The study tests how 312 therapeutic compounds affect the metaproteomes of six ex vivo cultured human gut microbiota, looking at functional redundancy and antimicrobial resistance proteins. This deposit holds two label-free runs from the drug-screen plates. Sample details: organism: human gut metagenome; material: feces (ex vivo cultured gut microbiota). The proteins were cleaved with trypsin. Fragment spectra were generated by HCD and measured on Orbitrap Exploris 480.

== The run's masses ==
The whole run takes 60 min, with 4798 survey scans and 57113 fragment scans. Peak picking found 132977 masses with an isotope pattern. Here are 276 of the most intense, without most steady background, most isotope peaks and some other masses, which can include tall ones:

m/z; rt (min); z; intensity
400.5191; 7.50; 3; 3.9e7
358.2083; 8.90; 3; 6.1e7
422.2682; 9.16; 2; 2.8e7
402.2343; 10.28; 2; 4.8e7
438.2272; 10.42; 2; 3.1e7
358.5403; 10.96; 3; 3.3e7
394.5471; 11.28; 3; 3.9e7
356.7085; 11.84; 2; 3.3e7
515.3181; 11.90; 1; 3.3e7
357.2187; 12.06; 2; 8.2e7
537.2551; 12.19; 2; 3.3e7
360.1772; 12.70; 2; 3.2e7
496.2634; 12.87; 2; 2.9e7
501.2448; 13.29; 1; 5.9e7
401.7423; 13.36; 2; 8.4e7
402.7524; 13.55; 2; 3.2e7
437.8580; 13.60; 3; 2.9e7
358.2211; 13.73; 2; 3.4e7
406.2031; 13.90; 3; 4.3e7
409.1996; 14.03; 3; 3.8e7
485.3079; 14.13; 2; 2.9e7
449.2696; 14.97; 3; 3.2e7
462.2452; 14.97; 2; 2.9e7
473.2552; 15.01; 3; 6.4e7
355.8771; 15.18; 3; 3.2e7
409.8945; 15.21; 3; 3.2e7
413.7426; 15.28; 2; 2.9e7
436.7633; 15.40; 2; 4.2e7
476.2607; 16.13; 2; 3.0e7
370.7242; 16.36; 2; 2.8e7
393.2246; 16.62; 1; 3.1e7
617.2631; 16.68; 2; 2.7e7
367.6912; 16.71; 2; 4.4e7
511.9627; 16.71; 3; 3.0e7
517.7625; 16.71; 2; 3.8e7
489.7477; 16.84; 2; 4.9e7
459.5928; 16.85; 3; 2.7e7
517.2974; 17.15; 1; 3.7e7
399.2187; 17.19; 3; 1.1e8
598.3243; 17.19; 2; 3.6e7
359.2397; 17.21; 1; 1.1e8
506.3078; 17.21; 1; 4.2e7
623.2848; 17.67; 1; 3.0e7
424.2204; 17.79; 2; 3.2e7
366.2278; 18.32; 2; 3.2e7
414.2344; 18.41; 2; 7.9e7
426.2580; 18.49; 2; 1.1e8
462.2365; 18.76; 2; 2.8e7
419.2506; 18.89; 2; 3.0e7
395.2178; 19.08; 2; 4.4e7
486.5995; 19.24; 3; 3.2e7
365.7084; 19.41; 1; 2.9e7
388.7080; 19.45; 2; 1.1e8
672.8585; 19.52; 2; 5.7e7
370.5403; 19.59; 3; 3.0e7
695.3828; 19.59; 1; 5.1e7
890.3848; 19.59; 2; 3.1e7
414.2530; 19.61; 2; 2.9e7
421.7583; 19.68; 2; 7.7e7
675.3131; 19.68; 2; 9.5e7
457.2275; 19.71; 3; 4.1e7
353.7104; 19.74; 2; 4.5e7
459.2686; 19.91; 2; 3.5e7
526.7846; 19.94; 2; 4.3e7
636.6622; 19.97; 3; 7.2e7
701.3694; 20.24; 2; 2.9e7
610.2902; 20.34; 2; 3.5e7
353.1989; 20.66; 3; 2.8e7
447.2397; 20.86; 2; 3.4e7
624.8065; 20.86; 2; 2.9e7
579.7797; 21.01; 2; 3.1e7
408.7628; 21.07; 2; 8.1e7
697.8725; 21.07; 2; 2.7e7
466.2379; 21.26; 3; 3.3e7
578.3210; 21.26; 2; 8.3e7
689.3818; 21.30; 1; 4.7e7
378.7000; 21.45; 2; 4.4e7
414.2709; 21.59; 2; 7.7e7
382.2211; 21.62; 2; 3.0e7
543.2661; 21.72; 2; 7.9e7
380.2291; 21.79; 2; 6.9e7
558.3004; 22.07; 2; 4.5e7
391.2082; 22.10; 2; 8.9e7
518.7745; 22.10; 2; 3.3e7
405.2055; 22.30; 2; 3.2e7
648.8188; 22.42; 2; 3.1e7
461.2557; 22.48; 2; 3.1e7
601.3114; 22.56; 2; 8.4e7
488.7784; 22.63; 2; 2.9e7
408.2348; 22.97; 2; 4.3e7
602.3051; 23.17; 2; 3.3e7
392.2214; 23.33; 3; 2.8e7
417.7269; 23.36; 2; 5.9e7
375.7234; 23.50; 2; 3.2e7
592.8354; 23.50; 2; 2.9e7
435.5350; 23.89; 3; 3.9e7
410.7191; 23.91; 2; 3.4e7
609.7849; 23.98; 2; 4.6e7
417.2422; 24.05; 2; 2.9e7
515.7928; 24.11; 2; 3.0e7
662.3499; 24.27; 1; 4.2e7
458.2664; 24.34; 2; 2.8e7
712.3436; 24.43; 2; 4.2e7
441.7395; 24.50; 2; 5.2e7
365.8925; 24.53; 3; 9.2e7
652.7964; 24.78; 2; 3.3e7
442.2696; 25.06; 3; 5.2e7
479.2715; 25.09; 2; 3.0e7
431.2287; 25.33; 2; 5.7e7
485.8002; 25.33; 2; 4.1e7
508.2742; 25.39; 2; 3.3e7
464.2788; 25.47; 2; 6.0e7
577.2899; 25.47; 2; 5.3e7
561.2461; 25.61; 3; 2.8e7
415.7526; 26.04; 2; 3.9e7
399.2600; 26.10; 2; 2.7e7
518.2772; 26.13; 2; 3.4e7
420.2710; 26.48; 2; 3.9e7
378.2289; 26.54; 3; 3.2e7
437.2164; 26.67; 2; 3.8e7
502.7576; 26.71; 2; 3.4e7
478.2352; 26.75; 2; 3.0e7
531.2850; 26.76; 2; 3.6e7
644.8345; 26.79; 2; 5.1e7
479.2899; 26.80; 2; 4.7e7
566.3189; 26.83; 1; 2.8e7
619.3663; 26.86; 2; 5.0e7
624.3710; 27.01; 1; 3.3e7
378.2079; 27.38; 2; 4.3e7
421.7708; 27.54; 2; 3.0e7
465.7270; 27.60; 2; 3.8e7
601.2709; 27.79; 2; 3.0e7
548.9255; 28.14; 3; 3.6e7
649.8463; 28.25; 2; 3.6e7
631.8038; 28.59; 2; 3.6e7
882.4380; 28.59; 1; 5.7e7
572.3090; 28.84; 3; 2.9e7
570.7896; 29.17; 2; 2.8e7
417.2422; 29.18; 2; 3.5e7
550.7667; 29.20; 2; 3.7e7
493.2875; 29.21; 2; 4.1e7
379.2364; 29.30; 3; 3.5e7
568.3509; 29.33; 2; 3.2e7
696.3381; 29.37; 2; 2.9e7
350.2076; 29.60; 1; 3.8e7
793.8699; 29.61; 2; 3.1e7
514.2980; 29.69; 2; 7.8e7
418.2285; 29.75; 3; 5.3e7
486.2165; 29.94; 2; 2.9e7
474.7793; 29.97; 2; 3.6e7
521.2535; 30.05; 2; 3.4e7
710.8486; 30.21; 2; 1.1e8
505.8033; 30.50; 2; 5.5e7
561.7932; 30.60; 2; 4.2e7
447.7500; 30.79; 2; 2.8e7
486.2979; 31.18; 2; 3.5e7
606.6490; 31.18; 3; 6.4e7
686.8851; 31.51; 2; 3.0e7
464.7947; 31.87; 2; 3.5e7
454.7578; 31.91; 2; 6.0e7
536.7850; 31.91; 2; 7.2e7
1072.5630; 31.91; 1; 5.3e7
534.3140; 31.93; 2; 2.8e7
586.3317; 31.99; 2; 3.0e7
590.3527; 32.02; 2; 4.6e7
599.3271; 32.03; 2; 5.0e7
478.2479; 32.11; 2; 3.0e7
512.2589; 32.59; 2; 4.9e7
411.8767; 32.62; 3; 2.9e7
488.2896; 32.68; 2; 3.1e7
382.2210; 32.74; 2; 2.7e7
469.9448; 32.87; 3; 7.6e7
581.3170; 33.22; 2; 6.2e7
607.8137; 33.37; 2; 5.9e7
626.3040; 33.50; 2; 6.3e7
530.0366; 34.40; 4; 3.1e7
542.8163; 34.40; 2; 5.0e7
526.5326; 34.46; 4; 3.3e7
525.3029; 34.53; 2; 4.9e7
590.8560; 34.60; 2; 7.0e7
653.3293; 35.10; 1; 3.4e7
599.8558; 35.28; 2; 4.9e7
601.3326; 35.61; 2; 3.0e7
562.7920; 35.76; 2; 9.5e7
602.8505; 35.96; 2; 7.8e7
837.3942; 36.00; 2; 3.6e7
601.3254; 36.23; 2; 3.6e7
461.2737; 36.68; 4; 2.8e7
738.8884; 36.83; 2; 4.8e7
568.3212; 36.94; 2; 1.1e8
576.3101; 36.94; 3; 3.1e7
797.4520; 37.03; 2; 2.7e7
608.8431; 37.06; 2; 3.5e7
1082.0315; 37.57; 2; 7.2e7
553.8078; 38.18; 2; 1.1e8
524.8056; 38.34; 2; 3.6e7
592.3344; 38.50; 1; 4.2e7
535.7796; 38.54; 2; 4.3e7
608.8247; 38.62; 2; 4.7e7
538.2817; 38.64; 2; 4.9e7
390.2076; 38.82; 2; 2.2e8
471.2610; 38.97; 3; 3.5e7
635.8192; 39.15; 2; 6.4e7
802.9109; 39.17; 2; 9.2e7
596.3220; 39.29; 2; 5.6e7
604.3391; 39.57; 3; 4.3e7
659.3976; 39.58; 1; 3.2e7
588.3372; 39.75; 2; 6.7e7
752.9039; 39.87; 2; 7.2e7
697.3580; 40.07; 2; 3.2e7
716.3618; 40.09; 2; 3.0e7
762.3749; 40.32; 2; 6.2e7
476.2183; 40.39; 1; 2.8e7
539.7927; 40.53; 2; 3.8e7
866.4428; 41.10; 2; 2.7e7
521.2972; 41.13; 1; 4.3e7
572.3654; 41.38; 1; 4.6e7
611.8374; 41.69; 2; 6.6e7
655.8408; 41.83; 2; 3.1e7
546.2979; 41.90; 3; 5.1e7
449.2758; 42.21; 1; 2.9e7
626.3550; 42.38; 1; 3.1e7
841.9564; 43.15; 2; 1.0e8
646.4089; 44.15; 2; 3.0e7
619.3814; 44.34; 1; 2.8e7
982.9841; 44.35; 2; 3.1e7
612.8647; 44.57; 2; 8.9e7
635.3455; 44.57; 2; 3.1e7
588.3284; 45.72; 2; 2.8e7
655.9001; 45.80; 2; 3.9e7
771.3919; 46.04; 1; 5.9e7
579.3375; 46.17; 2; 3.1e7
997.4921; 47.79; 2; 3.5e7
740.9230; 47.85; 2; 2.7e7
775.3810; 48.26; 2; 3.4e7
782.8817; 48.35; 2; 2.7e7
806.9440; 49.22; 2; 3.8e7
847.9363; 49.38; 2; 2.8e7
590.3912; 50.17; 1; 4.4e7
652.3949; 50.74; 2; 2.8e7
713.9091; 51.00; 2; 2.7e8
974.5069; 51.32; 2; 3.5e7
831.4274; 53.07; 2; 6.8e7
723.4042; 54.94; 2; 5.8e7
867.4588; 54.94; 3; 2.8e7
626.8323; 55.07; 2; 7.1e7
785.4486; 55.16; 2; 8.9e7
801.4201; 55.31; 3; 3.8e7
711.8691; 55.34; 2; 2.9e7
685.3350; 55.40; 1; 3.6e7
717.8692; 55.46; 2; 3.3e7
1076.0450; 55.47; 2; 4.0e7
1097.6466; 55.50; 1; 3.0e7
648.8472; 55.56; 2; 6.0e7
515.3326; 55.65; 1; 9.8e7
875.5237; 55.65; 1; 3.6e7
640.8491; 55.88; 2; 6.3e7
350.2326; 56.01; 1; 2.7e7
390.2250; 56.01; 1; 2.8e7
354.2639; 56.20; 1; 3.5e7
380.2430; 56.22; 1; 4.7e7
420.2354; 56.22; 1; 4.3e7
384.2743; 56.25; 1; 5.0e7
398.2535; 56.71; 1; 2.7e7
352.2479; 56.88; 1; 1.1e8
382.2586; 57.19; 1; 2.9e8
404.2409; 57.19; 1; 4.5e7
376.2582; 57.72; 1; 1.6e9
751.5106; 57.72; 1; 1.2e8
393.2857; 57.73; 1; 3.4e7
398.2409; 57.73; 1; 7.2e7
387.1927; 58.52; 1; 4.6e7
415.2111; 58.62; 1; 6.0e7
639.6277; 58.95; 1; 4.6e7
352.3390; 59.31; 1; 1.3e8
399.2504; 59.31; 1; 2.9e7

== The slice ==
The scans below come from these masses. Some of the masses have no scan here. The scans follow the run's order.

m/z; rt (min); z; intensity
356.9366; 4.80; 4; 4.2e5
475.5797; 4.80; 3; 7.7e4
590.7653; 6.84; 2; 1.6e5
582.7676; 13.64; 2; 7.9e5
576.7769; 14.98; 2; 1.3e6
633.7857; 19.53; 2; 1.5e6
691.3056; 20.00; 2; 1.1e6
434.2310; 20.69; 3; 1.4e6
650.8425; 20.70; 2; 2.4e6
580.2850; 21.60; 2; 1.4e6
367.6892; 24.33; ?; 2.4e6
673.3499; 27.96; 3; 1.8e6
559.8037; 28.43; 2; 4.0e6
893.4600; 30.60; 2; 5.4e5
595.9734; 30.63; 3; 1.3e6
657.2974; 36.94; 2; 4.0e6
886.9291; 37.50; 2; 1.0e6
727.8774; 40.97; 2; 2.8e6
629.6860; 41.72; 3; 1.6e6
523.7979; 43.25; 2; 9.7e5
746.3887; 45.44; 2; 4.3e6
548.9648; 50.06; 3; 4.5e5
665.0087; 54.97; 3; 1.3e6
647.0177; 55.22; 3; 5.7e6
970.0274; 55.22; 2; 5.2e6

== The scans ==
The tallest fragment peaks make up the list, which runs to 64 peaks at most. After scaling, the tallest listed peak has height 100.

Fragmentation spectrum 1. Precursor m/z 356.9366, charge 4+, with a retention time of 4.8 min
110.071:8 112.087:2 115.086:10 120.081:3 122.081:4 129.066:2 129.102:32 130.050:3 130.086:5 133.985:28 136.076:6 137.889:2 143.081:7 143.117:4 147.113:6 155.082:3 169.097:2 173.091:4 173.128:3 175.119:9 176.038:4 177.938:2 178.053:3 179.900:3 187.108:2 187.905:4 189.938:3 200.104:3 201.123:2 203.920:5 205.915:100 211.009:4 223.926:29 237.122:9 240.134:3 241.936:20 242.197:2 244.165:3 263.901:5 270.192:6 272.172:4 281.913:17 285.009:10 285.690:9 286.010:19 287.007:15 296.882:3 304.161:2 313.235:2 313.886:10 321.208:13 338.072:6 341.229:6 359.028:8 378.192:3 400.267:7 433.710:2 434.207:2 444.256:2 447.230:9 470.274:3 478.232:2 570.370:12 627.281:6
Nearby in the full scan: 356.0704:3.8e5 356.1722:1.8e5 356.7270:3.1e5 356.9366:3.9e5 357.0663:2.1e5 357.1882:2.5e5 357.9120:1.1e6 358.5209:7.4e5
Candidate: RIAEAEKGHEER, probability 90%
Ion assignments: 175.119 is y1 +R | 304.161 is y2 +E | 627.281 is y5 +GHE | 378.192 is y6²⁺ +K | 478.232 is y8²⁺ +AE | 270.192 is b2 +RI | 341.229 is b3 +A | 470.274 is b4 +E | 433.710 is y7-H2O²⁺ | 242.197 is a2 | 313.235 is a3 | 110.071 is immonium H | 112.087 is immonium R-NH3 | 434.207 is y7-H2O²⁺ 13C

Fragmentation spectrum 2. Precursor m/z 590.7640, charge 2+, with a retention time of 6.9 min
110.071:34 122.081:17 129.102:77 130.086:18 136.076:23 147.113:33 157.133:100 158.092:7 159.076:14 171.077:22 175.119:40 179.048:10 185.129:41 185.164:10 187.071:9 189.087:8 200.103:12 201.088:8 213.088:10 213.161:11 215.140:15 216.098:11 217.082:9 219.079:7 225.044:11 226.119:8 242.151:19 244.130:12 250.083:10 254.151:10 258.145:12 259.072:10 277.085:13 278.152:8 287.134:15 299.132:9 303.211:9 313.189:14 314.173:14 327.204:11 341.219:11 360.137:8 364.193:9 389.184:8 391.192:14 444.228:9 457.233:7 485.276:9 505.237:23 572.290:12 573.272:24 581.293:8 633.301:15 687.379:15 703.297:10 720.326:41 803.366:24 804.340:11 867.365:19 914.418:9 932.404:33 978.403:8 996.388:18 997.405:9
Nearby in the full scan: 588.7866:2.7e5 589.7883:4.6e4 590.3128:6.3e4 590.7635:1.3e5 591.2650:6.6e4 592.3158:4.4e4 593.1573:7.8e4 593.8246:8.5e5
Candidate: ALEM[Oxidation]SQNSER, probability 99%
Ion assignments: 175.119 is y1 +R | 391.192 is y3 +SE | 505.237 is y4 +N | 633.301 is y5 +Q | 720.326 is y6 +S | 867.365 is y7 +M[Oxidation] | 996.388 is y8 +E | 185.129 is b2 +AL | 314.173 is b3 +E | 158.092 is y1-NH3 | 287.134 is y2-NH3 | 703.297 is y6-NH3 | 803.366 is y7-CH4SO | 932.404 is y8-CH4SO | 978.403 is y8-H2O | 157.133 is a2

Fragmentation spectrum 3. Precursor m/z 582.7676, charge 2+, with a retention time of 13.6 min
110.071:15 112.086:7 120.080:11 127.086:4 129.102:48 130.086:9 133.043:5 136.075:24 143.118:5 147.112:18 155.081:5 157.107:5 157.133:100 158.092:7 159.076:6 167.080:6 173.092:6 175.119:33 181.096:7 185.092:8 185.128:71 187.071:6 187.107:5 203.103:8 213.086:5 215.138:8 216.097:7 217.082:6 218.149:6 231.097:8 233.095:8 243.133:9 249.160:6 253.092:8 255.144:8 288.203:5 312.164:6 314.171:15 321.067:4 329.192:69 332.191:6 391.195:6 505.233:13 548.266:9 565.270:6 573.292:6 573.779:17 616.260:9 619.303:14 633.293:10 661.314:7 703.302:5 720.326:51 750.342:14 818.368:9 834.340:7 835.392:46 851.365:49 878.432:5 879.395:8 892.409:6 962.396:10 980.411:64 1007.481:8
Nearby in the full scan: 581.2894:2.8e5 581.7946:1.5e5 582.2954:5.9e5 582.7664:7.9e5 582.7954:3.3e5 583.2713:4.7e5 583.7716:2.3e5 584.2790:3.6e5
Against scan 2, the neutral mass is about 15.99 Da lighter. Recurring here: that scan's b2, b3, y1, y3, y4, y5 and y6. Shifted by that mass: that scan's y7 to 851.365, y8 to 980.411.
Candidate: ALEMSQNSER, probability 99%
Ion assignments: 175.119 is y1 +R | 391.195 is y3 +SE | 505.233 is y4 +N | 633.293 is y5 +Q | 720.326 is y6 +S | 851.365 is y7 +M | 980.411 is y8 +E | 185.128 is b2 +AL | 314.171 is b3 +E | 157.107 is y1-H2O | 158.092 is y1-NH3 | 703.302 is y6-NH3 | 834.340 is y7-NH3 | 962.396 is y8-H2O | 157.133 is a2 | 215.138 is LE-CO internal | 216.097 is SQ internal | 217.082 is SE internal | 243.133 is LE internal | 112.086 is immonium R-NH3

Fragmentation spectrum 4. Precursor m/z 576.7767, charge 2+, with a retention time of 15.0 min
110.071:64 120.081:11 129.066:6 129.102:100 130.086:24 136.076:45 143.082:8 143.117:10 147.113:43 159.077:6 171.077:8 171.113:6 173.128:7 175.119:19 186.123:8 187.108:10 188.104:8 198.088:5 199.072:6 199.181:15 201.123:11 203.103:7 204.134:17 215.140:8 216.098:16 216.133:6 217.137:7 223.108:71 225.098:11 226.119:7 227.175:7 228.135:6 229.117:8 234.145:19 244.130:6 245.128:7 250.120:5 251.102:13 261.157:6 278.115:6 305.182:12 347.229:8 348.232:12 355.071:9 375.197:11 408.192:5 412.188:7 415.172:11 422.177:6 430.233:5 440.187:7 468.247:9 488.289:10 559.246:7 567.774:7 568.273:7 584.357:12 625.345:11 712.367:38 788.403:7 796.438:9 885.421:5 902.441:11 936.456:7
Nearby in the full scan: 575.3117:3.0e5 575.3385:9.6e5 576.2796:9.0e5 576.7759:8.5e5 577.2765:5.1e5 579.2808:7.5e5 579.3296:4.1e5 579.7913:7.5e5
Candidate: SYNYHINNK, probability 99%
Ion assignments: 147.113 is y1 +K | 261.157 is y2 +N | 375.197 is y3 +N | 488.289 is y4 +I | 625.345 is y5 +H | 788.403 is y6 +Y | 902.441 is y7 +N | 251.102 is b2 +SY | 129.102 is y1-H2O | 130.086 is y1-NH3 | 244.130 is y2-NH3 | 885.421 is y7-NH3 | 223.108 is a2 | 567.774 is precursor-H2O²⁺ | 415.172 is NYH internal | 110.071 is immonium H | 136.076 is immonium Y | 568.273 is precursor-H2O²⁺ 13C

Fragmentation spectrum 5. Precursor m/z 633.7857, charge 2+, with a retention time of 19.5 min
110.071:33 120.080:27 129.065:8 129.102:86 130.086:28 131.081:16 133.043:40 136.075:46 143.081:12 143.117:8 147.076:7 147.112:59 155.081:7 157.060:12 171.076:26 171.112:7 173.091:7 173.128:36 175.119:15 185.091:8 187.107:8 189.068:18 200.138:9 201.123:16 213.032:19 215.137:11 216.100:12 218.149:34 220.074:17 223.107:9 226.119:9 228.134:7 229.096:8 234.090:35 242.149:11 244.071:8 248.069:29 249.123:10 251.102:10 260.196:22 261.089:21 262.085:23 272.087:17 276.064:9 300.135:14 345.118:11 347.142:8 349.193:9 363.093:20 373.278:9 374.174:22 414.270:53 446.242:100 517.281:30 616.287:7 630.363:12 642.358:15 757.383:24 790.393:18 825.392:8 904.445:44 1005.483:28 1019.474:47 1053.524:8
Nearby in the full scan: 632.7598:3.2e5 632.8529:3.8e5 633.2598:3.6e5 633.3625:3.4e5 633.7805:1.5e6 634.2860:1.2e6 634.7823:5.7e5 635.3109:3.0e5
Candidate: C[Carbamidomethyl]TTNC[Carbamidomethyl]LAPMAK, probability 99%
Ion assignments: 147.112 is y1 +K | 218.149 is y2 +A | 349.193 is y3 +M | 446.242 is y4 +P | 517.281 is y5 +A | 630.363 is y6 +L | 790.393 is y7 +C[Carbamidomethyl] | 1005.483 is y9 +TN | 262.085 is b2 +C[Carbamidomethyl]T | 129.102 is y1-H2O | 130.086 is y1-NH3 | 200.138 is y2-H2O | 201.123 is y2-NH3 | 345.118 is b3-H2O | 133.043 is a1 | 234.090 is a2 | 300.135 is APM internal

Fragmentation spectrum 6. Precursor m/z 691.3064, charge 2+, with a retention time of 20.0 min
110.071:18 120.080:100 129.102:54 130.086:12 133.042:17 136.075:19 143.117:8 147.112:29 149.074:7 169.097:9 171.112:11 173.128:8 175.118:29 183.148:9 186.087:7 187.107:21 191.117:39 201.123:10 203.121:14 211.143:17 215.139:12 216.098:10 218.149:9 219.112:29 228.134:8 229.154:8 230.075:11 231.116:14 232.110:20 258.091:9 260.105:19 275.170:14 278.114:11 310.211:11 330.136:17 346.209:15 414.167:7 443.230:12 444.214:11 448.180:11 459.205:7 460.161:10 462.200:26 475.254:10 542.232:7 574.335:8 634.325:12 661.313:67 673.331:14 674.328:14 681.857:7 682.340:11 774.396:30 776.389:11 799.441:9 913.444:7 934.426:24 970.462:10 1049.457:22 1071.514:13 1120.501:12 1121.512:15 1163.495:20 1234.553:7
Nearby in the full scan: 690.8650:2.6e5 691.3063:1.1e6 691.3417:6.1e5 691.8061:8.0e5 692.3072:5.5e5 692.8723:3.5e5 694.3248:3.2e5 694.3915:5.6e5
Candidate: FANDC[Carbamidomethyl]IGEEAGAK, probability 99%
Ion assignments: 147.112 is y1 +K | 218.149 is y2 +A | 275.170 is y3 +G | 346.209 is y4 +A | 475.254 is y5 +E | 661.313 is y7 +GE | 774.396 is y8 +I | 934.426 is y9 +C[Carbamidomethyl] | 1049.457 is y10 +D | 1163.495 is y11 +N | 219.112 is b2 +FA | 448.180 is b4 +ND | 129.102 is y1-H2O | 130.086 is y1-NH3 | 201.123 is y2-NH3 | 459.205 is y9-NH3²⁺ | 191.117 is a2 | 143.117 is IG-CO internal | 171.112 is IG internal | 186.087 is AN internal | 230.075 is ND internal | 120.080 is immonium F | 133.042 is immonium C(cam)

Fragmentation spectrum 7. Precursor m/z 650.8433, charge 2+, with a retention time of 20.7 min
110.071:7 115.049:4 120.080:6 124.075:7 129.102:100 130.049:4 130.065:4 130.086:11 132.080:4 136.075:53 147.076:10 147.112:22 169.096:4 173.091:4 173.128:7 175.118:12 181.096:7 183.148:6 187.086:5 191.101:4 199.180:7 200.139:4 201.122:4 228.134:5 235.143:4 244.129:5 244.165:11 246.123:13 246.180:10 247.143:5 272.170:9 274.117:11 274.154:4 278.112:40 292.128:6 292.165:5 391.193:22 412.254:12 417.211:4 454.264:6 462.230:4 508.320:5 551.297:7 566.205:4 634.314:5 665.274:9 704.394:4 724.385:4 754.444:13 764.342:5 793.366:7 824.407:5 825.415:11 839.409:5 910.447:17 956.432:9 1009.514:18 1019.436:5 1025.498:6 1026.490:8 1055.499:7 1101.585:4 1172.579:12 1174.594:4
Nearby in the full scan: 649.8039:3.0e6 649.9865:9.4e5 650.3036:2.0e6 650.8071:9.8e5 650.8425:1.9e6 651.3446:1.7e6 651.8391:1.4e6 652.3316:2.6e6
Candidate: KYVADTDYVVK, probability 99%
Ion assignments: 147.112 is y1 +K | 246.180 is y2 +V | 724.385 is y6 | 839.409 is y7 +D | 910.447 is y8 +A | 1009.514 is y9 +V | 1172.579 is y10 +Y | 292.165 is b2 +KY | 793.366 is b7 | 956.432 is b8 +Y | 1055.499 is b9 +V | 129.102 is y1-H2O | 130.086 is y1-NH3 | 274.154 is b2-H2O | 136.075 is immonium Y

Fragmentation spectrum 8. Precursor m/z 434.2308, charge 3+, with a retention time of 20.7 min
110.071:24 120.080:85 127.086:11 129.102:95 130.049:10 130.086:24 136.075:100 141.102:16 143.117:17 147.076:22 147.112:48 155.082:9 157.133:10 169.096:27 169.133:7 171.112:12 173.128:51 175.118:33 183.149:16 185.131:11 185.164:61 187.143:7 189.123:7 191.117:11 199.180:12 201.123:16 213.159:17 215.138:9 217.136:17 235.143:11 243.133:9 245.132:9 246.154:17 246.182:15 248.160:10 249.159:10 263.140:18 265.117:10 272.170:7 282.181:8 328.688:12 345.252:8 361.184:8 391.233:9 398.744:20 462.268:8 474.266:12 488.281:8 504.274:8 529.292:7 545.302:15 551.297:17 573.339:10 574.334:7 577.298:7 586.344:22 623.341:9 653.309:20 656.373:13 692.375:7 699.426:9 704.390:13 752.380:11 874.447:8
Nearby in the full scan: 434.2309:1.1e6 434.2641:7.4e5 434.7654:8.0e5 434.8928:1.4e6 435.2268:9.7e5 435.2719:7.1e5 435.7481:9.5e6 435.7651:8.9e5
Candidate: KYVADTDYVVK, probability 99%
Ion assignments: 147.112 is y1 +K | 246.182 is y2 +V | 345.252 is y3 +V | 173.128 is y3²⁺ | 623.341 is y5 +DY | 391.233 is b3 +KYV | 462.268 is b4 +A | 577.298 is b5 +D | 129.102 is y1-H2O | 130.086 is y1-NH3 | 136.075 is immonium Y

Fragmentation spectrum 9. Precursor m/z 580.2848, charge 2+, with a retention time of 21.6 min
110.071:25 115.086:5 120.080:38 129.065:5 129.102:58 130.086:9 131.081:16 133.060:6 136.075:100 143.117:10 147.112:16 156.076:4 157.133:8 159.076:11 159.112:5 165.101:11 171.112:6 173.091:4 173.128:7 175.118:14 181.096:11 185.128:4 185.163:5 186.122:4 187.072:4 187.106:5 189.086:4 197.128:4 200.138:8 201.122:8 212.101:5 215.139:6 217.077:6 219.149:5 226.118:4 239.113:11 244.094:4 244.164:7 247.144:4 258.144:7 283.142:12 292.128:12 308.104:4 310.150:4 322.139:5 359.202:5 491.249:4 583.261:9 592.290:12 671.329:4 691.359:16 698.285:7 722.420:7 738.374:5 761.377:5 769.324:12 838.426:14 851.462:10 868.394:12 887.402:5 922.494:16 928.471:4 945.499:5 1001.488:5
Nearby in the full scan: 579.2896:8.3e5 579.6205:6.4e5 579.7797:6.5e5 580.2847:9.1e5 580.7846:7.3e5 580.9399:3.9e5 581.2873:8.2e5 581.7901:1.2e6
Candidate: SAYFVTNTEK, probability 99%
Ion assignments: 147.112 is y1 +K | 592.290 is y5 | 691.359 is y6 +V | 838.426 is y7 +F | 1001.488 is y8 +Y | 159.076 is b2 +SA | 322.139 is b3 +Y | 129.102 is y1-H2O | 130.086 is y1-NH3 | 258.144 is y2-H2O | 131.081 is a2 | 120.080 is immonium F | 136.075 is immonium Y

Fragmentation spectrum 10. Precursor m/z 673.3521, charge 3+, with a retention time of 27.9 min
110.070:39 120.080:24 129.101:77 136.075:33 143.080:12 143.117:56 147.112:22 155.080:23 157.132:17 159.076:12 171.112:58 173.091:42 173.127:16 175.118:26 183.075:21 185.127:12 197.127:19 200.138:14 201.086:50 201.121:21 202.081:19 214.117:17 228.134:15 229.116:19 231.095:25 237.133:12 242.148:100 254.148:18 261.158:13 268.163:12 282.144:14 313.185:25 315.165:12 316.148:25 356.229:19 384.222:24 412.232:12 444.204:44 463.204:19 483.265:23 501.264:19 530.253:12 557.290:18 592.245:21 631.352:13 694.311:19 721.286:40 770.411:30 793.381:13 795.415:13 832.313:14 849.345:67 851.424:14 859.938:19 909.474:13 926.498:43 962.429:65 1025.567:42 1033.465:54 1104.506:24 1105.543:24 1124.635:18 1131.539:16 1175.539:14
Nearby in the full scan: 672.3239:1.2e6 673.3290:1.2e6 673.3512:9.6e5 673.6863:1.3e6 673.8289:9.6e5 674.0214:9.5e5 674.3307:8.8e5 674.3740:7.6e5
Candidate: EAVENDVHVVGVSSLAAGHK, probability 99%
Ion assignments: 147.112 is y1 +K | 412.232 is y4 +AGH | 483.265 is y5 +A | 770.411 is y8 +SSL | 926.498 is y10 +GV | 1025.567 is y11 +V | 1124.635 is y12 +V | 631.352 is y13²⁺ +H | 795.415 is y16²⁺ +NDV | 859.938 is y17²⁺ +E | 909.474 is y18²⁺ +V | 201.086 is b2 +EA | 129.101 is y1-H2O | 851.424 is y17-NH3²⁺ | 183.075 is b2-H2O | 282.144 is b3-H2O | 1131.539 is b11-H2O | 173.091 is a2 | 313.185 is LAAG internal | 110.070 is immonium H

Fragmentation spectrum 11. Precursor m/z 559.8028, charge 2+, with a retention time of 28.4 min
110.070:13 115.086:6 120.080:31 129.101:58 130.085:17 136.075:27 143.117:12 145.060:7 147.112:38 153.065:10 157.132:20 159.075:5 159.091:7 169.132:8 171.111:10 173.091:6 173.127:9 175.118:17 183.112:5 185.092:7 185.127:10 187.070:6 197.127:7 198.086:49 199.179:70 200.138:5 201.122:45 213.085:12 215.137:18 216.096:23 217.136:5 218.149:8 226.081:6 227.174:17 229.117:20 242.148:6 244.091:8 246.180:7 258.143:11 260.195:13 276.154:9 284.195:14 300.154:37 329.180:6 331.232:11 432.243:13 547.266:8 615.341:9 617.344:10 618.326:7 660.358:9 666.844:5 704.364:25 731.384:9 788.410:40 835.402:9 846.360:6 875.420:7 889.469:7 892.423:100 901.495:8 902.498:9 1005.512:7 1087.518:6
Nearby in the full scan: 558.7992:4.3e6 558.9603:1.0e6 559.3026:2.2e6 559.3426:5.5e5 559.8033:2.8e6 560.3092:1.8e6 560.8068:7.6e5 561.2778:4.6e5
Candidate: LIGMSSLNQR, probability 99%
Ion assignments: 175.118 is y1 +R | 704.364 is y6 | 835.402 is y7 +M | 892.423 is y8 +G | 1005.512 is y9 +I | 227.174 is b2 +LI | 284.195 is b3 +G | 199.179 is a2

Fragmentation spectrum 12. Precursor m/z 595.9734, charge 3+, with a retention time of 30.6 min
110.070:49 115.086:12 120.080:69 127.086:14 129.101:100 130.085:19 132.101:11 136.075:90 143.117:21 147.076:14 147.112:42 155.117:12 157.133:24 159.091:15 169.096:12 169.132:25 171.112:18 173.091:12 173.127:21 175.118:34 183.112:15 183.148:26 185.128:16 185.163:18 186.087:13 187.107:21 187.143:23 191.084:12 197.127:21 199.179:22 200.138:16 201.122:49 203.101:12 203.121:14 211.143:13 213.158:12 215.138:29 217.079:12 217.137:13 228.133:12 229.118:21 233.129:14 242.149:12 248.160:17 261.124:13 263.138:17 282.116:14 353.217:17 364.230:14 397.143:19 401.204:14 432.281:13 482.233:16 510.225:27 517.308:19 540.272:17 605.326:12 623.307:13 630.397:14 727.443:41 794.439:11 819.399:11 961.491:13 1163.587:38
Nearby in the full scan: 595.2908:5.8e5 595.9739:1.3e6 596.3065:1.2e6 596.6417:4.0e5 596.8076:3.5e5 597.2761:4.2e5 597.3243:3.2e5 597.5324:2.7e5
Candidate: IDGSHLPYEENVALTK, probability 85%
Ion assignments: 147.112 is y1 +K | 248.160 is y2 +T | 432.281 is y4 +AL | 1163.587 is y10 | 229.118 is b2 +ID | 510.225 is b5 +GSH | 623.307 is b6 +L | 129.101 is y1-H2O | 130.085 is y1-NH3 | 201.122 is a2 | 482.233 is a5 | 282.116 is GSH internal | 397.143 is DGSH internal | 110.070 is immonium H | 136.075 is immonium Y

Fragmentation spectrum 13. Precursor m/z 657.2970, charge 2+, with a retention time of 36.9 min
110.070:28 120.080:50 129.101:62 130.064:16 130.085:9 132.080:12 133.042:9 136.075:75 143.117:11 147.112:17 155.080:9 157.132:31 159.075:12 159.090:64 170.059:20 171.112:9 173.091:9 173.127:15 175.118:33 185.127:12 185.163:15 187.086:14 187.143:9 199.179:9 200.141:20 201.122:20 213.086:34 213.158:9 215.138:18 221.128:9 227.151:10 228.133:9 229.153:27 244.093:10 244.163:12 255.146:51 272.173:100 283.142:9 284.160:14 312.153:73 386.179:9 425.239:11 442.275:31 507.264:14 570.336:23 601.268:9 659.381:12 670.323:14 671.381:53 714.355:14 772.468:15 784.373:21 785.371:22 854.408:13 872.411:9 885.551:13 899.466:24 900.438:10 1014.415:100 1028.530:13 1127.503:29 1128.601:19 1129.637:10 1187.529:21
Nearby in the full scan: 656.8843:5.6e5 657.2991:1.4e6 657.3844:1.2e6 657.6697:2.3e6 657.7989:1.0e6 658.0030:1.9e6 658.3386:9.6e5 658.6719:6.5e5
Candidate: WIDDNYFNAR, probability 99%
Ion assignments: 175.118 is y1 +R | 507.264 is y4 +FNA | 670.323 is y5 +Y | 784.373 is y6 +N | 1014.415 is y8 +DD | 1127.503 is y9 +I | 272.173 is a2 | 120.080 is immonium F | 136.075 is immonium Y | 159.090 is immonium W

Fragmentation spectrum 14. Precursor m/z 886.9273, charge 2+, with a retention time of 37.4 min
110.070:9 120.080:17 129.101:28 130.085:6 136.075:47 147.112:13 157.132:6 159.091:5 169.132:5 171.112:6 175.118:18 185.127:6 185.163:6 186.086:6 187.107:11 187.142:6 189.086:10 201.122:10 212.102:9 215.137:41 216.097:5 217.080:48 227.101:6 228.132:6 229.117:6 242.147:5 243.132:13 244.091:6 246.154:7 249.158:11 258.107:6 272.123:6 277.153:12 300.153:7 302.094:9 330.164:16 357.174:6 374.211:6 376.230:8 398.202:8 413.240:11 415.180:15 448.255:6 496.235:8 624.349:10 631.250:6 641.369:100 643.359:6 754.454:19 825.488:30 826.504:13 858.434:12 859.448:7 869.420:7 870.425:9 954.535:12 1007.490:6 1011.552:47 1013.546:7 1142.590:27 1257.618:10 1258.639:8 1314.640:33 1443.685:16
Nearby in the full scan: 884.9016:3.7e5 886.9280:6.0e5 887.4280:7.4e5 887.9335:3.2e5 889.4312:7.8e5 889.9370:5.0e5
Candidate: no confident match

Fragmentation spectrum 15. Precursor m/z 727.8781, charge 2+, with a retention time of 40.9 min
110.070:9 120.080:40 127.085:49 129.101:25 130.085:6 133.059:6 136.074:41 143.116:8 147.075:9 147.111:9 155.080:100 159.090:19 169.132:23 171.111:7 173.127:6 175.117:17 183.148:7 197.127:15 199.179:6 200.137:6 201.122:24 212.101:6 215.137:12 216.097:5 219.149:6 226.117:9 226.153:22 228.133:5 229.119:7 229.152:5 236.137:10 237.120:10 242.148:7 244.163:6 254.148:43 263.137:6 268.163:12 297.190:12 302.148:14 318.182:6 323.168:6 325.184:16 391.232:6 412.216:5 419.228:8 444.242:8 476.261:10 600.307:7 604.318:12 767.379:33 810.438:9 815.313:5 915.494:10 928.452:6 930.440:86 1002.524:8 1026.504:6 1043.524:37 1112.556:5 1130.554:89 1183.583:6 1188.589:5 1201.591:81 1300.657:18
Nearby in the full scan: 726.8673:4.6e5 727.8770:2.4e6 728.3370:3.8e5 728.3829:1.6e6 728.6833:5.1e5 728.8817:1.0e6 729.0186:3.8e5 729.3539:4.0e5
Candidate: GPVASIYYQGLMR, probability 99%
Ion assignments: 175.117 is y1 +R | 476.261 is y4 +GLM | 604.318 is y5 +Q | 767.379 is y6 +Y | 930.440 is y7 +Y | 1043.524 is y8 +I | 1130.554 is y9 +S | 1201.591 is y10 +A | 1300.657 is y11 +V | 155.080 is b2 +GP | 254.148 is b3 +V | 325.184 is b4 +A | 412.216 is b5 +S | 1026.504 is y8-NH3 | 1183.583 is y10-H2O | 236.137 is b3-H2O | 127.085 is a2 | 226.153 is a3 | 297.190 is a4 | 143.116 is VA-CO internal | 169.132 is PV-CO internal | 171.111 is VA internal | 173.127 is SI-CO internal | 197.127 is PV internal | 201.122 is SI internal | 268.163 is PVA internal | 302.148 is GLM internal | 136.074 is immonium Y

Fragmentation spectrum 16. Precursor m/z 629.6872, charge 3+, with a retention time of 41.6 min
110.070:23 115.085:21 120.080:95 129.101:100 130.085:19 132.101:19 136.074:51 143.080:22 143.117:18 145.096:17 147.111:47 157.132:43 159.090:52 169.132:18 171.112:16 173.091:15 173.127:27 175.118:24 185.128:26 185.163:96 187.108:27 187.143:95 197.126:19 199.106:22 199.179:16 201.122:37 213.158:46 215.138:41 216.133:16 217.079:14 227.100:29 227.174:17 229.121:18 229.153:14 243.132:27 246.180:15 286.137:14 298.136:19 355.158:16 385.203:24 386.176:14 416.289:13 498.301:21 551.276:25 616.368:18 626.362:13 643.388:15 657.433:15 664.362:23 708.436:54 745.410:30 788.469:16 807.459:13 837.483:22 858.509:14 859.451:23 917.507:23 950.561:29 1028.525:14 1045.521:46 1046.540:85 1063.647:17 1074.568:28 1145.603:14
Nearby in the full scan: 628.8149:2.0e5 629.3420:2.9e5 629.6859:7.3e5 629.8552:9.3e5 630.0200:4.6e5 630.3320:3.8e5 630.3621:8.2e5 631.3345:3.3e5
Candidate: AAMPEAGPVILEPIHTLK, probability 90%
Ion assignments: 147.111 is y1 +K | 498.301 is y4 +HTL | 708.436 is y6 +PI | 837.483 is y7 +E | 950.561 is y8 +L | 1063.647 is y9 +I | 807.459 is y15²⁺ | 143.080 is b2 +AA | 129.101 is y1-H2O | 130.085 is y1-NH3 | 115.085 is a2 | 110.070 is immonium H

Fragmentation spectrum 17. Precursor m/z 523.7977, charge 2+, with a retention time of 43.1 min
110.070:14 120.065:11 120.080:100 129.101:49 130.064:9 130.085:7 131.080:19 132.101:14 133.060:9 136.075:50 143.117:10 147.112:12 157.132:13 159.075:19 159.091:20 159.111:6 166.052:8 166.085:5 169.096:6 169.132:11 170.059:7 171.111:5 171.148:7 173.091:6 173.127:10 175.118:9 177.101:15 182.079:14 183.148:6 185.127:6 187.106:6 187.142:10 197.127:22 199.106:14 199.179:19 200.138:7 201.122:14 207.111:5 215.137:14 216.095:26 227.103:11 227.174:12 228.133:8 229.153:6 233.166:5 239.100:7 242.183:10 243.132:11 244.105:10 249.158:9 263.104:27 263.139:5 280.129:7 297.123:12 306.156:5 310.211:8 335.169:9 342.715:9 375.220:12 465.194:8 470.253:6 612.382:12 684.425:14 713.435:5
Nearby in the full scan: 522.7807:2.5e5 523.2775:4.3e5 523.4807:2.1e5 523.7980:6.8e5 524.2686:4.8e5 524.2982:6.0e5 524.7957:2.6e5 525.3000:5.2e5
Candidate: SAGFPVIKDL, probability 45%
Ion assignments: 132.101 is y1 +L | 375.220 is y3 +KD | 684.425 is y6 +PVI | 342.715 is y6²⁺ | 159.075 is b2 +SA | 216.095 is b3 +G | 131.080 is a2 | 310.211 is PVI internal | 120.080 is immonium F

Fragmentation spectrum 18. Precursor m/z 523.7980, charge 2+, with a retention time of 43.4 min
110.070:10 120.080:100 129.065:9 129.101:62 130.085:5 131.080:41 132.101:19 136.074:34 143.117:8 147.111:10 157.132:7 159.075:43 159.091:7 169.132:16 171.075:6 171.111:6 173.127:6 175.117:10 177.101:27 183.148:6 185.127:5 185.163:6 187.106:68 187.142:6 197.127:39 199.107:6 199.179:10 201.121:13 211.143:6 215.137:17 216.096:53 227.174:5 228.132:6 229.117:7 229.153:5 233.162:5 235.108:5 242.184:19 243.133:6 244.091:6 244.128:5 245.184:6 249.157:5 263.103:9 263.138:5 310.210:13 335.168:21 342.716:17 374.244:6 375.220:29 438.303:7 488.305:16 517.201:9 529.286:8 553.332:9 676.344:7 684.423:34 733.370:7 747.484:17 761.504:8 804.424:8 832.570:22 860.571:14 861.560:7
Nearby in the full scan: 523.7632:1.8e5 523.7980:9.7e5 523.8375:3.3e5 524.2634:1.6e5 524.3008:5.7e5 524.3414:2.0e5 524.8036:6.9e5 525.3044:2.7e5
Candidate: SAGFPVIKDL, probability 99%
Ion assignments: 132.101 is y1 +L | 375.220 is y3 +KD | 488.305 is y4 +I | 684.423 is y6 +PV | 342.716 is y6²⁺ | 159.075 is b2 +SA | 216.096 is b3 +G | 229.117 is y2-H2O | 131.080 is a2 | 310.210 is PVI internal | 438.303 is PVIK internal | 553.332 is PVIKD internal | 120.080 is immonium F

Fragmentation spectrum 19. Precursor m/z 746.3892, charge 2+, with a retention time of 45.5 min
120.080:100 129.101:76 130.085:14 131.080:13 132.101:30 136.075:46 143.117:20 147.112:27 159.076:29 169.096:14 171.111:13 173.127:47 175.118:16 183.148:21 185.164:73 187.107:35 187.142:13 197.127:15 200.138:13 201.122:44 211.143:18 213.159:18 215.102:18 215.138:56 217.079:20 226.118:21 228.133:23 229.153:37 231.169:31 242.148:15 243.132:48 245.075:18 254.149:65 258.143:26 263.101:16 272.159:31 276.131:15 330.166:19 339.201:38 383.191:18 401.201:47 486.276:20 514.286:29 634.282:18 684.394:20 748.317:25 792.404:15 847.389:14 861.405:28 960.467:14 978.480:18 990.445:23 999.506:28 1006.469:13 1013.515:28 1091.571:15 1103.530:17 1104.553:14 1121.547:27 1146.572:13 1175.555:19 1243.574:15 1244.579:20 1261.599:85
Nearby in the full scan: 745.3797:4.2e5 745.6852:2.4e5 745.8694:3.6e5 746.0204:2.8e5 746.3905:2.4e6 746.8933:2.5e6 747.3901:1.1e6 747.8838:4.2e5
Candidate: ASLELNNKEFDVL, probability 99%
Ion assignments: 132.101 is y1 +L | 231.169 is y2 +V | 978.480 is y8 | 1091.571 is y9 +L | 159.076 is b2 +AS | 272.159 is b3 +L | 401.201 is b4 +E | 514.286 is b5 +L | 999.506 is b9 | 1146.572 is b10 +F | 1261.599 is b11 +D | 213.159 is y2-H2O | 960.467 is y8-H2O | 254.149 is b3-H2O | 383.191 is b4-H2O | 1244.579 is b11-NH3 | 131.080 is a2 | 330.166 is SLE internal | 120.080 is immonium F

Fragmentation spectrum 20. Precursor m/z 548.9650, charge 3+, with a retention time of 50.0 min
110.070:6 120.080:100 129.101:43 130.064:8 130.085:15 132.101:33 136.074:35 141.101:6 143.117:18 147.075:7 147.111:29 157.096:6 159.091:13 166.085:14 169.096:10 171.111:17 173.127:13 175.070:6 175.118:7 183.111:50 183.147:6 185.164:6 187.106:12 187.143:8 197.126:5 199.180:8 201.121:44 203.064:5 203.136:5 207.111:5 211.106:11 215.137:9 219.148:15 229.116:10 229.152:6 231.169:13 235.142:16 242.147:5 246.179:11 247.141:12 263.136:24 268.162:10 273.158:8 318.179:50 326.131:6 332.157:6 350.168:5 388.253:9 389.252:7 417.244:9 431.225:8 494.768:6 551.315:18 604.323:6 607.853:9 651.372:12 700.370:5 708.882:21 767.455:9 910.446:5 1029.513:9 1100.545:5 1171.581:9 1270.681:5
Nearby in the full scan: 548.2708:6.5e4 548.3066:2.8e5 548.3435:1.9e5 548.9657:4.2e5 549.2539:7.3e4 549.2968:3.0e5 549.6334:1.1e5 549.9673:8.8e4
Candidate: EVDSIIRDLTDAAVK, probability 99%
Ion assignments: 147.111 is y1 +K | 246.179 is y2 +V | 388.253 is y4 +AA | 604.323 is y6 +TD | 494.768 is y9²⁺ +RDL | 551.315 is y10²⁺ +I | 607.853 is y11²⁺ +I | 651.372 is y12²⁺ +S | 708.882 is y13²⁺ +D | 229.116 is b2 +EV | 129.101 is y1-H2O | 130.085 is y1-NH3 | 229.152 is y2-NH3 | 700.370 is y7-NH3 | 211.106 is b2-H2O | 326.131 is b3-H2O | 910.446 is b8-H2O | 201.121 is a2 | 242.147 is AAV internal

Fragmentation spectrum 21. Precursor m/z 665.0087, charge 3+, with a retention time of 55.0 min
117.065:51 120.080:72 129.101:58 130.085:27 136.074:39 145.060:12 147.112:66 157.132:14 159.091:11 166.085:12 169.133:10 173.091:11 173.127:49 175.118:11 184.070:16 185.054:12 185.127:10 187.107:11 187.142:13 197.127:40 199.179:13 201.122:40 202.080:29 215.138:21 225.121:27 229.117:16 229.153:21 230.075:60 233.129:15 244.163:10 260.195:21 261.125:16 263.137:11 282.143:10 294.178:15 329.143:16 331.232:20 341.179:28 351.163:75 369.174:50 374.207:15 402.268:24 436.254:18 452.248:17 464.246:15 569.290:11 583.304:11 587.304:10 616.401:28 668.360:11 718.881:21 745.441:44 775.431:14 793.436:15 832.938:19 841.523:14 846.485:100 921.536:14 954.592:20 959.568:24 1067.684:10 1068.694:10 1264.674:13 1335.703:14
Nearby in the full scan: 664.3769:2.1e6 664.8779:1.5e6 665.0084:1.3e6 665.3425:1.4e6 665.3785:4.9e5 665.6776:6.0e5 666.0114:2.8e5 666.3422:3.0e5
Candidate: NDVDLTADDLKELVGTFK, probability 99%
Ion assignments: 147.112 is y1 +K | 294.178 is y2 +F | 452.248 is y4 +GT | 793.436 is y7 +ELV | 921.536 is y8 +K | 1264.674 is y11 +DDL | 1335.703 is y12 +A | 668.360 is y12²⁺ | 718.881 is y13²⁺ +T | 775.431 is y14²⁺ +L | 832.938 is y15²⁺ +D | 230.075 is b2 +ND | 329.143 is b3 +V | 129.101 is y1-H2O | 130.085 is y1-NH3 | 202.080 is a2 | 120.080 is immonium F

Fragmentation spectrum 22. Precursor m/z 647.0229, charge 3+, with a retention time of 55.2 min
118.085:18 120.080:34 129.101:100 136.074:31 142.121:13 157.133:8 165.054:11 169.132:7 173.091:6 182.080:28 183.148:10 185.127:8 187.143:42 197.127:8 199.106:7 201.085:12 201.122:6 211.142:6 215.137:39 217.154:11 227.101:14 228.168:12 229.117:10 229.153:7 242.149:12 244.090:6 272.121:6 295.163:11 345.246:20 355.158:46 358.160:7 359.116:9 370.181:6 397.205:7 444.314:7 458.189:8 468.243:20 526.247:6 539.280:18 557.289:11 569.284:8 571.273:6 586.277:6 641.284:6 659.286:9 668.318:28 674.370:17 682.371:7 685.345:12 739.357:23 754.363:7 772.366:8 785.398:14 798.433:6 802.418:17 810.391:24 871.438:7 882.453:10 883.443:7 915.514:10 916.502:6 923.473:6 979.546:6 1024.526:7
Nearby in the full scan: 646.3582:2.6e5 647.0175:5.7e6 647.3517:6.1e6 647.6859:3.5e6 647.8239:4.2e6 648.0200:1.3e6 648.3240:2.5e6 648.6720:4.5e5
Candidate: LTPEQIAEAALQDDVKVV, probability 90%
Ion assignments: 118.085 is y1 +V | 217.154 is y2 +V | 345.246 is y3 +K | 444.314 is y4 +V | 674.370 is y6 +DD | 802.418 is y7 +Q | 915.514 is y8 +L | 215.137 is b2 +LT | 569.284 is b5 +PEQ | 682.371 is b6 +I | 882.453 is b8 +AE | 1024.526 is b10 +AA | 785.398 is y7-NH3 | 197.127 is b2-H2O | 187.143 is a2 | 272.121 is AEA internal | 355.158 is PEQ internal | 359.116 is QDD internal | 468.243 is PEQI internal | 539.280 is PEQIA internal | 668.318 is PEQIAE internal

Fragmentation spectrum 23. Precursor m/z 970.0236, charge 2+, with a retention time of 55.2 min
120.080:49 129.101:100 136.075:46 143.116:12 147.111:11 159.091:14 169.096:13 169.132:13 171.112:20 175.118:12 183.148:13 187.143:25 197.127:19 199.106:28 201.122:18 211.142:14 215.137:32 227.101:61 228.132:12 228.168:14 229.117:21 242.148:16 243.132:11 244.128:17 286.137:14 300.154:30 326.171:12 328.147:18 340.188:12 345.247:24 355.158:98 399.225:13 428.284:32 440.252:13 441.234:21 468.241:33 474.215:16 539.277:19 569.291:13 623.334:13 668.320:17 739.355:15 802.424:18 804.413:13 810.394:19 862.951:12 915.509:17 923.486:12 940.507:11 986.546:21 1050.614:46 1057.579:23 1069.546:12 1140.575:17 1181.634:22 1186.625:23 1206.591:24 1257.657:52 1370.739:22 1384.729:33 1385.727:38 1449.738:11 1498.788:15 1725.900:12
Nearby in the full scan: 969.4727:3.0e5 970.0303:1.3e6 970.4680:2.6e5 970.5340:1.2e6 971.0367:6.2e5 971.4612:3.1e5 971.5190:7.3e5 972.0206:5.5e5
Same neutral mass as scan 22, at another charge and at about the same time. The peaks in common include scan 22's b2, b5, y3, y7 and y8.
Candidate: LTPEQIAEAALQDDVKVV, probability 99%
Ion assignments: 345.247 is y3 +KVV | 802.424 is y7 | 915.509 is y8 +L | 986.546 is y9 +A | 1057.579 is y10 +A | 1186.625 is y11 +E | 1257.657 is y12 +A | 1370.739 is y13 +I | 1498.788 is y14 +Q | 862.951 is y16²⁺ +PE | 215.137 is b2 +LT | 441.234 is b4 +PE | 569.291 is b5 +Q | 197.127 is b2-H2O | 187.143 is a2 | 328.147 is TPE internal | 355.158 is PEQ internal | 468.241 is PEQI internal | 539.277 is PEQIA internal | 668.320 is PEQIAE internal

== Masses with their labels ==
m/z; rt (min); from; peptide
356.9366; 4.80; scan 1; RIAEAEKGHEER
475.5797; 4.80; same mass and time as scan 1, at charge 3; RIAEAEKGHEER
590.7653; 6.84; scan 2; ALEM[Oxidation]SQNSER
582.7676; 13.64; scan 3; ALEMSQNSER
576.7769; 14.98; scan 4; SYNYHINNK
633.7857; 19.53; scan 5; C[Carbamidomethyl]TTNC[Carbamidomethyl]LAPMAK
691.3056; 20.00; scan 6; FANDC[Carbamidomethyl]IGEEAGAK
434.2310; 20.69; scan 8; KYVADTDYVVK
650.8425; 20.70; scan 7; KYVADTDYVVK
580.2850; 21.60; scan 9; SAYFVTNTEK
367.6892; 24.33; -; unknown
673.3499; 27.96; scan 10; EAVENDVHVVGVSSLAAGHK
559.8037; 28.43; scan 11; LIGMSSLNQR
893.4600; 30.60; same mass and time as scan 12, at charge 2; IDGSHLPYEENVALTK
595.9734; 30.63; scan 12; IDGSHLPYEENVALTK
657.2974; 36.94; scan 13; WIDDNYFNAR
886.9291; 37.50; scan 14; unknown
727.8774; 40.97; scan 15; GPVASIYYQGLMR
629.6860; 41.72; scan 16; AAMPEAGPVILEPIHTLK
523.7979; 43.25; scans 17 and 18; SAGFPVIKDL
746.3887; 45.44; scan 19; ASLELNNKEFDVL
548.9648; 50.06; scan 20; EVDSIIRDLTDAAVK
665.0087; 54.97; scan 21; NDVDLTADDLKELVGTFK
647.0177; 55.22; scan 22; LTPEQIAEAALQDDVKVV
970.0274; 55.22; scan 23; LTPEQIAEAALQDDVKVV